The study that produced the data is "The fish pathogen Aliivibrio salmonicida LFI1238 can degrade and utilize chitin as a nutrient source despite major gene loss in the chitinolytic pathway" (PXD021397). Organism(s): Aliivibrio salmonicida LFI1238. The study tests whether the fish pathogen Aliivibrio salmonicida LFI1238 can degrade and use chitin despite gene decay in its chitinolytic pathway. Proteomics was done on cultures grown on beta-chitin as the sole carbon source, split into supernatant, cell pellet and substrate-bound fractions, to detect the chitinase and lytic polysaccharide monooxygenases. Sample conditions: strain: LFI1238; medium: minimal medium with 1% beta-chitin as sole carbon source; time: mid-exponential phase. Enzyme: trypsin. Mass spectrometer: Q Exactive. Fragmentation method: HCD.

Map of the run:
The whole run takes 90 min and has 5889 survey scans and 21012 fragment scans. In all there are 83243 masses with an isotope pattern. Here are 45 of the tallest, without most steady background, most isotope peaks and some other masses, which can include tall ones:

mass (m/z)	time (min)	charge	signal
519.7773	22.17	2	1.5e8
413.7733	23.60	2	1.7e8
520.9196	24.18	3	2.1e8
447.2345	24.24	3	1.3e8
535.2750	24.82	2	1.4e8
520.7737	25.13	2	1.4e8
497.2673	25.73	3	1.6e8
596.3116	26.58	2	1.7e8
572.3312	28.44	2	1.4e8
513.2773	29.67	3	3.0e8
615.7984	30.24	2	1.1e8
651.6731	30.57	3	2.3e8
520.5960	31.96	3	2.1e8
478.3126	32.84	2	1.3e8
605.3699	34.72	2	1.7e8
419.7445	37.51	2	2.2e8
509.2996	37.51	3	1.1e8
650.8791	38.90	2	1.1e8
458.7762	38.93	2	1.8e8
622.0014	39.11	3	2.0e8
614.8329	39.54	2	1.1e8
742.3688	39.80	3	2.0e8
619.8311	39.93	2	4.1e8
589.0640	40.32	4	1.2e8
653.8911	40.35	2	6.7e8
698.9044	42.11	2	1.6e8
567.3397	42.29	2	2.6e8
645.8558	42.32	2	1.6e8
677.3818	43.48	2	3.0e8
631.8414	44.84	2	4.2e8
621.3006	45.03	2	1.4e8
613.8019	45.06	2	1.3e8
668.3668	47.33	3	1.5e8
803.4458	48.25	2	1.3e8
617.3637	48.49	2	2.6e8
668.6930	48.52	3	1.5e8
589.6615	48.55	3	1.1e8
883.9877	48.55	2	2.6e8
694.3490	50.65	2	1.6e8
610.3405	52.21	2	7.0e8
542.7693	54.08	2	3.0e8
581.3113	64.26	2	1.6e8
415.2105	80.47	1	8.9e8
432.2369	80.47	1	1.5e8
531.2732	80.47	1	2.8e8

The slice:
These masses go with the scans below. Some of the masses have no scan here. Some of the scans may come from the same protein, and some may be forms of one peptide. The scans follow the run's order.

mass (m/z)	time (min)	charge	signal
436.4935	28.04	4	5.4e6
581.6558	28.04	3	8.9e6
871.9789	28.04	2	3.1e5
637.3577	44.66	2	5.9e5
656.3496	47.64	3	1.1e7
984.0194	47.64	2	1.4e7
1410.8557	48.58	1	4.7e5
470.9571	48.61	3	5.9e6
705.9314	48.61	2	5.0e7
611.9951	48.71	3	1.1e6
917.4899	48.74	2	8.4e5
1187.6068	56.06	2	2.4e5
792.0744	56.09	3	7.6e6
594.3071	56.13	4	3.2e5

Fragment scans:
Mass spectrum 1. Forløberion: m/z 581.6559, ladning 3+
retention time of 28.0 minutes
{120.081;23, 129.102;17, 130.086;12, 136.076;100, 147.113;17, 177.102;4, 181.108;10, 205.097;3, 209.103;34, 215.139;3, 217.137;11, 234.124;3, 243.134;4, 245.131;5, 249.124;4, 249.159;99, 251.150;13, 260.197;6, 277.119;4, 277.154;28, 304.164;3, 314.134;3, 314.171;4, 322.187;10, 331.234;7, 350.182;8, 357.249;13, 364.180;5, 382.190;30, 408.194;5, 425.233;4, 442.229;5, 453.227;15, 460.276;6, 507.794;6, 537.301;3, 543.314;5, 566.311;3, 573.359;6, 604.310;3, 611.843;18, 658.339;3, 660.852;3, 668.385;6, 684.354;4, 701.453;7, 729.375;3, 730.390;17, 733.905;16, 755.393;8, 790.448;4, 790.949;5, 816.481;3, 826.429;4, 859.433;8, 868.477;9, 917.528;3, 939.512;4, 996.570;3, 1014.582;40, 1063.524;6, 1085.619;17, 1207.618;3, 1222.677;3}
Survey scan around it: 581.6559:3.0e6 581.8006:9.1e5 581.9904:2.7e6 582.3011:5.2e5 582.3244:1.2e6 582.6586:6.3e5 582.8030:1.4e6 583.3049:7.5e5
Interpretation: YIMLHAPTDKLEAIK
Posterior probability: 99%
From: ATP phosphoribosyltransferase (hisG, B6EJ87)
Explained peaks:
147.11,y1
260.20,y2
331.23,y3
460.28,y4
573.36,y5
701.45,y6
816.48,y7
917.53,y8
1014.58,y9
507.79,y9^2+
1085.62,y10
543.31,y10^2+
1222.68,y11
611.84,y11^2+
668.39,y12^2+
733.91,y13^2+
790.45,y14^2+
277.15,b2
408.19,b3
658.34,b5
729.38,b6
826.43,b7
129.10,y1-18
130.09,y1-17
996.57,y9-18
249.16,a2
181.11,int(HA-28)
209.10,int(HA)
215.14,int(LE-28)
217.14,int(IM-28)
243.13,int(LE)
245.13,int(IM)
251.15,int(LH)
314.13,int(PTD)
314.17,int(LEA)
322.19,int(LHA)
382.19,int(MLH)
442.23,int(PTDK)
453.23,int(MLHA)
684.35,int(PTDKLE)
136.08,Y immonium
790.95,y14^2+ M+1
Likely co-fragmented peptide: VGFEGGQMPLK, 2+, precursor 581.80. Ions: b3 304.16, y3 357.25, y7 730.39, y8 859.43, y10 1063.52

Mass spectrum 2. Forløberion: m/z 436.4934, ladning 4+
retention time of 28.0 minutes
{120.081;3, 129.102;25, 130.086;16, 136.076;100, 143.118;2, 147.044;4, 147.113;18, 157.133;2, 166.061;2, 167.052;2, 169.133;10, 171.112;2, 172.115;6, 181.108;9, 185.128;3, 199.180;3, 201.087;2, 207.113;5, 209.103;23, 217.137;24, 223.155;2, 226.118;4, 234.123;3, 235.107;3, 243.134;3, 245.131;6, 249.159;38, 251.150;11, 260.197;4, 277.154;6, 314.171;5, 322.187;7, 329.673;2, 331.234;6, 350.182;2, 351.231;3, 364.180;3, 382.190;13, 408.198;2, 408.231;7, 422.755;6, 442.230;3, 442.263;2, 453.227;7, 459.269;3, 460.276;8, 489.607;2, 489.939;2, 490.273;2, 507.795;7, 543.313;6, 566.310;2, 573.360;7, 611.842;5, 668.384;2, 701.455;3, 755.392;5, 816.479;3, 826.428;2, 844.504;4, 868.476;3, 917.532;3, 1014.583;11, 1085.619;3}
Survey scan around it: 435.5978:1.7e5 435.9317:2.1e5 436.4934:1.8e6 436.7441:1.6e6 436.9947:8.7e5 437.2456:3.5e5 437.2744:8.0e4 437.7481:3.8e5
Same neutral mass as scan 1, at another charge and at about the same time. The peaks in common include scan 1's y7, y8, y9, y9^2+, y10, y10^2+, y11^2+ and y12^2+.
Interpretation: YIMLHAPTDKLEAIK
Posterior probability: 99%
From: ATP phosphoribosyltransferase (hisG, B6EJ87)
Explained peaks:
147.11,y1
260.20,y2
331.23,y3
460.28,y4
573.36,y5
701.46,y6
351.23,y6^2+
816.48,y7
917.53,y8
459.27,y8^2+
1014.58,y9
507.80,y9^2+
1085.62,y10
543.31,y10^2+
611.84,y11^2+
408.23,y11^3+
668.38,y12^2+
489.61,y13^3+
277.15,b2
408.20,b3
329.67,b5^2+
826.43,b7
129.10,y1-18
130.09,y1-17
442.26,y4-18
249.16,a2
157.13,int(AI-28)
181.11,int(HA-28)
185.13,int(AI)
201.09,int(EA)
209.10,int(HA)
217.14,int(IM-28)
223.16,int(LH-28)
243.13,int(LE)
245.13,int(IM)
251.15,int(LH)
314.17,int(LEA)
322.19,int(LHA)
382.19,int(MLH)
442.23,int(PTDK)
453.23,int(MLHA)
136.08,Y immonium
489.94,y13^3+ M+1
490.27,y13^3+ M+2

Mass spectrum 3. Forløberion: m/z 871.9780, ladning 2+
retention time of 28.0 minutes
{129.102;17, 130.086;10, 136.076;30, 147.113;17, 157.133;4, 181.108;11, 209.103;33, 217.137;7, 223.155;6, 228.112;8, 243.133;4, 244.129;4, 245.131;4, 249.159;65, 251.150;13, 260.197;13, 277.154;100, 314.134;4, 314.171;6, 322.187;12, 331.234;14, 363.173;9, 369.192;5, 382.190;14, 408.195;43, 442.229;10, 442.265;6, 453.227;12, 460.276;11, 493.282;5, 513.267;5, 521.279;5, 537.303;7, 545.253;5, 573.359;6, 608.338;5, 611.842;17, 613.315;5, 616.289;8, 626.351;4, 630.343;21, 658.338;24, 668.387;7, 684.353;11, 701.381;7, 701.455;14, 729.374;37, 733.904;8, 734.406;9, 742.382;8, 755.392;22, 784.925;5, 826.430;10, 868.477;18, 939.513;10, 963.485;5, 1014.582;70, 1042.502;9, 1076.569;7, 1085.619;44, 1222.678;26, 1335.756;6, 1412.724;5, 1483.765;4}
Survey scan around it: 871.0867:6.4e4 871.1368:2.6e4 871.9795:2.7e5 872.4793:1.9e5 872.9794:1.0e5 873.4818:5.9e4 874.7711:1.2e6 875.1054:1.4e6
Same neutral mass as scan 2, at another charge and at about the same time. Shared peaks include scan 2's y3, y4, y5, y6, y9, y10, y11^2+ and y12^2+.
Interpretation: YIMLHAPTDKLEAIK
Posterior probability: 99%
From: ATP phosphoribosyltransferase (hisG, B6EJ87)
Explained peaks:
147.11,y1
260.20,y2
331.23,y3
460.28,y4
573.36,y5
701.46,y6
1014.58,y9
1085.62,y10
1222.68,y11
611.84,y11^2+
1335.76,y12
668.39,y12^2+
733.90,y13^2+
277.15,b2
408.20,b3
521.28,b4
658.34,b5
729.37,b6
826.43,b7
1042.50,b9
1412.72,b12
1483.77,b13
742.38,b13^2+
129.10,y1-18
130.09,y1-17
442.27,y4-18
249.16,a2
493.28,a4
630.34,a5
701.38,a6
181.11,int(HA-28)
209.10,int(HA)
217.14,int(IM-28)
223.16,int(LH-28)
243.13,int(LE)
244.13,int(DK)
245.13,int(IM)
251.15,int(LH)
314.13,int(PTD)
314.17,int(LEA)
322.19,int(LHA)
382.19,int(MLH)
442.23,int(PTDK)
453.23,int(MLHA)
684.35,int(PTDKLE)
136.08,Y immonium
734.41,y13^2+ M+1

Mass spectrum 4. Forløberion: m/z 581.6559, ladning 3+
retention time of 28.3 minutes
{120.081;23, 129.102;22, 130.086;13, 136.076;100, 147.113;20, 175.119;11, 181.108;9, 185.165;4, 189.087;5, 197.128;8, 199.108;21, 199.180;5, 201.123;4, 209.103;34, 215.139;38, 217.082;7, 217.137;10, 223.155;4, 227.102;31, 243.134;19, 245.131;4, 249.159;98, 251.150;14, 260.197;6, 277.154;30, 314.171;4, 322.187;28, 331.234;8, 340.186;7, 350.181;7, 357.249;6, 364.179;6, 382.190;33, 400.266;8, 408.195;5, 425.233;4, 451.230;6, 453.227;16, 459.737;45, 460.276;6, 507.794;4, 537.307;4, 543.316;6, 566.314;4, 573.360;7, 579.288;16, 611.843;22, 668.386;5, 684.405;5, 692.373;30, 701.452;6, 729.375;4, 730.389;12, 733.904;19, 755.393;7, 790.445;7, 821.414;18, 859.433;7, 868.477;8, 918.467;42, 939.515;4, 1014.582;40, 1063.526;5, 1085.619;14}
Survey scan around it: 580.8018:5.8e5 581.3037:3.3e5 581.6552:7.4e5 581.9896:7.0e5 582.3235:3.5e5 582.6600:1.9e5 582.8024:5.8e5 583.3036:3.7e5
Same precursor as scan 1 and at about the same time. Shared peaks include that scan's y9, y9^2+, y10, y10^2+, y11^2+, y12^2+, y13^2+ and y14^2+.
Interpretation: YIMLHAPTDKLEAIK
Posterior probability: 99%
From: ATP phosphoribosyltransferase (hisG, B6EJ87)
Explained peaks:
147.11,y1
260.20,y2
331.23,y3
460.28,y4
573.36,y5
701.45,y6
1014.58,y9
507.79,y9^2+
1085.62,y10
543.32,y10^2+
611.84,y11^2+
668.39,y12^2+
733.90,y13^2+
790.45,y14^2+
277.15,b2
408.20,b3
729.38,b6
129.10,y1-18
130.09,y1-17
249.16,a2
181.11,int(HA-28)
189.09,int(TD-28)
199.11,int(PT)
209.10,int(HA)
215.14,int(LE-28)
217.08,int(TD)
217.14,int(IM-28)
223.16,int(LH-28)
243.13,int(LE)
245.13,int(IM)
251.15,int(LH)
314.17,int(LEA)
322.19,int(LHA)
382.19,int(MLH)
453.23,int(MLHA)
136.08,Y immonium
Likely co-fragmented peptide: VGFEGGQMPLK, 2+, precursor 581.80. Ions: y3 357.25, y7 730.39, y8 859.43, y10 1063.53

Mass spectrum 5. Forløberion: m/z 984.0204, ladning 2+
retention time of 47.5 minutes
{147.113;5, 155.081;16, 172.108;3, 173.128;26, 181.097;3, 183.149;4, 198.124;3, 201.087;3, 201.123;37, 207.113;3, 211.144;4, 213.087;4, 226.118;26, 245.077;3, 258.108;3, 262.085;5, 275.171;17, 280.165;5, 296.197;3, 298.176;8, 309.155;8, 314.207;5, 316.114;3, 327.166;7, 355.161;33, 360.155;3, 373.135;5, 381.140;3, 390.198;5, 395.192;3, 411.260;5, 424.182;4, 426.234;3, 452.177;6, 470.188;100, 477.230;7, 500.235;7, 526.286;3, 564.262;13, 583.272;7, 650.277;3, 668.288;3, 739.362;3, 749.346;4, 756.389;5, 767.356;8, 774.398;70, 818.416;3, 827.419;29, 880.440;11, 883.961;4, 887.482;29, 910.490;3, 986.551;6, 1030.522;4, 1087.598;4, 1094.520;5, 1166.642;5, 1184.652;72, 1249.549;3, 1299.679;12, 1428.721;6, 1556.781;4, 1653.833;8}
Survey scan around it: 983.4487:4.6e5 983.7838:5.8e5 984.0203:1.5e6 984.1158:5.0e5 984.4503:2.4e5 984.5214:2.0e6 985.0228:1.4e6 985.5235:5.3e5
Interpretation: SLLPGAEDPTVLPLSSDGAK
Posterior probability: 99%
From: ATP phosphoribosyltransferase (hisG, B6EJ87)
Explained peaks:
147.11,y1
275.17,y3
390.20,y4
477.23,y5
564.26,y6
774.40,y8
887.48,y9
986.55,y10
1087.60,y11
1184.65,y12
1299.68,y13
1428.72,y14
1556.78,y16
1653.83,y17
827.42,y17^2+
883.96,y18^2+
201.12,b2
314.21,b3
411.26,b4
880.44,b9
756.39,y8-18
1166.64,y12-18
818.42,y17-18^2+
296.20,b3-18
173.13,a2
155.08,int(PG)
183.15,int(LP-28)
201.09,int(AE)
211.14,int(LP)
213.09,int(DP)
226.12,int(PGA)
245.08,int(ED)
258.11,int(GAE)
280.17,int(PTV-18)
298.18,int(PTV)
316.11,int(AED)
355.16,int(PGAE)
373.14,int(GAED)
470.19,int(PGAED)
500.24,int(PLSSD)

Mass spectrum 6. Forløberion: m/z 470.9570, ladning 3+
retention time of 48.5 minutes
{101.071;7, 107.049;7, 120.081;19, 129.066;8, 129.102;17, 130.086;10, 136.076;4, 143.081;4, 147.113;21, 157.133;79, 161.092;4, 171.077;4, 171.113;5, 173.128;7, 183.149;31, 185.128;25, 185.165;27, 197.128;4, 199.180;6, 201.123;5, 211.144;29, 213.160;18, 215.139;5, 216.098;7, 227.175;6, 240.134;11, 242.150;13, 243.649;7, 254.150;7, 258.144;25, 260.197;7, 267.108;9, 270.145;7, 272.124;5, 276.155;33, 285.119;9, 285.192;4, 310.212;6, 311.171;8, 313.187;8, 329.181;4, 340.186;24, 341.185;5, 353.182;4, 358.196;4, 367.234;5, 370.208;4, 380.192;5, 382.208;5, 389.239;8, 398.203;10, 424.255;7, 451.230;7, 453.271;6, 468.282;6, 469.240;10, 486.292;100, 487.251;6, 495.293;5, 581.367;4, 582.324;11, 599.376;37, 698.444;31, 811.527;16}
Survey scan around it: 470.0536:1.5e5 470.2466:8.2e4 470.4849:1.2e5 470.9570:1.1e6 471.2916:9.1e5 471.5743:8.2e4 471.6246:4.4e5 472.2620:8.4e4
Interpretation: ALGASSILVLPIEK
Posterior probability: 99%
From: ATP phosphoribosyltransferase (hisG, B6EJ87)
Explained peaks:
147.11,y1
276.16,y2
389.24,y3
486.29,y4
243.65,y4^2+
599.38,y5
698.44,y6
811.53,y7
185.13,b2
242.15,b3
313.19,b4
487.25,b6
129.10,y1-18
130.09,y1-17
258.14,y2-18
468.28,y4-18
581.37,y5-18
382.21,b5-18
469.24,b6-18
582.32,b7-18
157.13,a2
285.19,a4
101.07,int(GA-28)
129.07,int(GA)
171.11,int(LG)
173.13,int(SI-28)
183.15,int(LP-28)
185.17,int(LV-28)
199.18,int(IL-28)
201.12,int(SI)
211.14,int(LP)
213.16,int(LV)
216.10,int(GAS)
227.18,int(IL)
310.21,int(VLP)
329.18,int(LGAS)
340.19,int(PIE)
453.27,int(LPIE)

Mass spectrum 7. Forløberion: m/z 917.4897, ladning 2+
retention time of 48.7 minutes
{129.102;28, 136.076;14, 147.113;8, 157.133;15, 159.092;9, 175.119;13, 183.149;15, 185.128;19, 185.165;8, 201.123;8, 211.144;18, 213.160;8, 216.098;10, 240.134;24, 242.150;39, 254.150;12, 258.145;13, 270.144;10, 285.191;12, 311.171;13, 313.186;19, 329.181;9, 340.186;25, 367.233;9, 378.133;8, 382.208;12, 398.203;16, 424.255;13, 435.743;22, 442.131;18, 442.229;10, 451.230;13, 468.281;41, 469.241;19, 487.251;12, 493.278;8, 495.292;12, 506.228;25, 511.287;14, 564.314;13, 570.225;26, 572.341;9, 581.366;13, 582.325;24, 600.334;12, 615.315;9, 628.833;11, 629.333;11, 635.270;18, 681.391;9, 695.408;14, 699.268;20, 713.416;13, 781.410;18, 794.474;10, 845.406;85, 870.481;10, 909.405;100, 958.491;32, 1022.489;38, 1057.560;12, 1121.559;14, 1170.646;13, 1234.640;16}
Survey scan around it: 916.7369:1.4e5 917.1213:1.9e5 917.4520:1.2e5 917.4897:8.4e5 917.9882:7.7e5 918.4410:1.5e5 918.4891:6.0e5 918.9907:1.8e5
Compared with scan 6, this peptide measures about 423.12 Da heavier. Recurring here: scan 6's b2, b3, b4 and b6. Moved by the same mass: scan 6's y1 to 570.23 (y4 here), y2 to 699.27 (y5 here), y4 to 909.41 (y7 here), y5 to 1022.49 (y8 here), y6 to 1121.56 (y9 here).
Interpretation: ALGASSILVLPIEKM[Oxidation]M[Oxidation]E
Posterior probability: 99%
From: ATP phosphoribosyltransferase (hisG, B6EJ87)
Explained peaks:
442.13,y3
570.23,y4
699.27,y5
909.41,y7
1022.49,y8
1121.56,y9
1234.64,y10
185.13,b2
242.15,b3
313.19,b4
487.25,b6
600.33,b7
713.42,b8
378.13,y3-64
506.23,y4-64
635.27,y5-64
845.41,y7-64
958.49,y8-64
1057.56,y9-64
1170.65,y10-64
382.21,b5-18
469.24,b6-18
582.33,b7-18
695.41,b8-18
794.47,b9-18
157.13,a2
285.19,a4
572.34,a7
216.10,int(GAS)
329.18,int(LGAS)
340.19,int(PIE)
468.28,int(PIEK)
615.32,int(PIEKM[Oxidation])

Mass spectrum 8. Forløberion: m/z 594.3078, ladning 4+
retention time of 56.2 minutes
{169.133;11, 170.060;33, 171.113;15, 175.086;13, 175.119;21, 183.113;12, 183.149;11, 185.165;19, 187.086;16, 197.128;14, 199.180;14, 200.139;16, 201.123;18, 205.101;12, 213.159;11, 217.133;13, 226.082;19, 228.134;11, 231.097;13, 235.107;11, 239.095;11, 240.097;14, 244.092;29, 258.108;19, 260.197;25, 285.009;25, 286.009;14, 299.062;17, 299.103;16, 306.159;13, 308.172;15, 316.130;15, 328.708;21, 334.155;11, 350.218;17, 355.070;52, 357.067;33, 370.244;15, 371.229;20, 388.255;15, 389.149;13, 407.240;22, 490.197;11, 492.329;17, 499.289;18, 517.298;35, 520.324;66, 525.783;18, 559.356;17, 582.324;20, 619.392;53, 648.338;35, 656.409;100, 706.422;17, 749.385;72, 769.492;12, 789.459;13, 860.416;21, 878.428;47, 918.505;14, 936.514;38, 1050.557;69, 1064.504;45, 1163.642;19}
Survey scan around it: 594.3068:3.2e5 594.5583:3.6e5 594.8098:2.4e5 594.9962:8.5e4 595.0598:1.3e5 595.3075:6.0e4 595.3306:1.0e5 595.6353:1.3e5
Interpretation: VAVHLVSTENLFWETMEQLK
Posterior probability: 99%
From: ATP phosphoribosyltransferase (hisG, B6EJ87)
Explained peaks:
260.20,y2
388.26,y3
517.30,y4
648.34,y5
749.39,y6
878.43,y7
1064.50,y8
171.11,b2
407.24,b4
520.32,b5
619.39,b6
706.42,b7
936.51,b9
1050.56,b10
525.78,b10^2+
1163.64,b11
582.32,b11^2+
370.24,y3-18
371.23,y3-17
499.29,y4-18
860.42,y7-18
789.46,b8-18
918.51,b9-18
492.33,a5
185.17,int(LV-28)
200.14,int(NL-28)
213.16,int(LV)
226.08,int(EN-18)
228.13,int(NL)
231.10,int(TE)
240.10,int(EQ-18)
244.09,int(EN)
258.11,int(EQ)
306.16,int(FW-28)
308.17,int(AVH)
316.13,int(WE)
334.16,int(FW)
350.22,int(VHL)
389.15,int(MEQ)
490.20,int(TMEQ)

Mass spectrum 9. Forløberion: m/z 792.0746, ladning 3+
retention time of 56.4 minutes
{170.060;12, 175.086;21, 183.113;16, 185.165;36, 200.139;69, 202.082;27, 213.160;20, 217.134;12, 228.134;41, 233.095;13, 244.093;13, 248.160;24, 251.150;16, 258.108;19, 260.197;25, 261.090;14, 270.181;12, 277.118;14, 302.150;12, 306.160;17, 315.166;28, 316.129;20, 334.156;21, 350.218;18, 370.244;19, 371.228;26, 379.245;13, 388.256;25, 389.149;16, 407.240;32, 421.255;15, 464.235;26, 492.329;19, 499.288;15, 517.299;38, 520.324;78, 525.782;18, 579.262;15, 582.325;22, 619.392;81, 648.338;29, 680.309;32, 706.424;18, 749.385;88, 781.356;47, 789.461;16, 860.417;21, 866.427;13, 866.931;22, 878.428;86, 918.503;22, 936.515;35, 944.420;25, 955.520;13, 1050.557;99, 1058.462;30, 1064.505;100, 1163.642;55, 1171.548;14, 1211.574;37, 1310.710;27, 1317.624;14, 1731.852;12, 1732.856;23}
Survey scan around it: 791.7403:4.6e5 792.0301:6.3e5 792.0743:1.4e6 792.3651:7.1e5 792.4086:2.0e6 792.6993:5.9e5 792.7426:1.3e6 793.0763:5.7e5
The same neutral mass as scan 8, in a different charge state and at about the same time. Recurring here: scan 8's b11^2+, y2, y3, y4, y5, y6, y7 and y8.
Interpretation: VAVHLVSTENLFWETMEQLK
Posterior probability: 99%
From: ATP phosphoribosyltransferase (hisG, B6EJ87)
Explained peaks:
260.20,y2
388.26,y3
517.30,y4
648.34,y5
749.39,y6
878.43,y7
1064.51,y8
1211.57,y9
270.18,b3
407.24,b4
520.32,b5
619.39,b6
706.42,b7
936.52,b9
1050.56,b10
525.78,b10^2+
1163.64,b11
582.33,b11^2+
1310.71,b12
370.24,y3-18
371.23,y3-17
499.29,y4-18
860.42,y7-18
789.46,b8-18
918.50,b9-18
379.25,a4
492.33,a5
200.14,int(NL-28)
228.13,int(NL)
233.10,int(TM)
244.09,int(EN)
251.15,int(HL)
258.11,int(EQ)
261.09,int(ME)
306.16,int(FW-28)
316.13,int(WE)
334.16,int(FW)
350.22,int(VHL)
389.15,int(MEQ)
421.26,int(AVHL)
Likely co-fragmented peptide: IVGYFETDFMLNYTTDSETK, 3+, precursor 792.03. Ions: b2 213.16, y2 248.16, y4 464.24, y5 579.26, y6 680.31, y7 781.36, y8 944.42, y9 1058.46, y10 1171.55

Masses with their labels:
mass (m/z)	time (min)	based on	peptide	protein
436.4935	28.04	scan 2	YIMLHAPTDKLEAIK	hisG
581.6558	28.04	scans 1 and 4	YIMLHAPTDKLEAIK	hisG
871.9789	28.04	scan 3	YIMLHAPTDKLEAIK	hisG
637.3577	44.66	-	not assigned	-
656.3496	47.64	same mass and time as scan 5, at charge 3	SLLPGAEDPTVLPLSSDGAK	hisG
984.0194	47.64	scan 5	SLLPGAEDPTVLPLSSDGAK	hisG
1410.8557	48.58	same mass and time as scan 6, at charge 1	ALGASSILVLPIEK	hisG
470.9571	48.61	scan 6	ALGASSILVLPIEK	hisG
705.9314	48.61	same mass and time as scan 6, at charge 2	ALGASSILVLPIEK	hisG
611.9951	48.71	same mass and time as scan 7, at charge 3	ALGASSILVLPIEKM[Oxidation]M[Oxidation]E	hisG
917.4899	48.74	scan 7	ALGASSILVLPIEKM[Oxidation]M[Oxidation]E	hisG
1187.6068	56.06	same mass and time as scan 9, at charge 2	VAVHLVSTENLFWETMEQLK	hisG
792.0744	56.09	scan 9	VAVHLVSTENLFWETMEQLK	hisG
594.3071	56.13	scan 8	VAVHLVSTENLFWETMEQLK	hisG

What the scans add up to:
- Scans 1, 2, 3, 4, 5, 6, 7, 8 and 9: 5 peptides of ATP phosphoribosyltransferase (hisG, B6EJ87). These scans cover residues 227-298 of its 298 residues.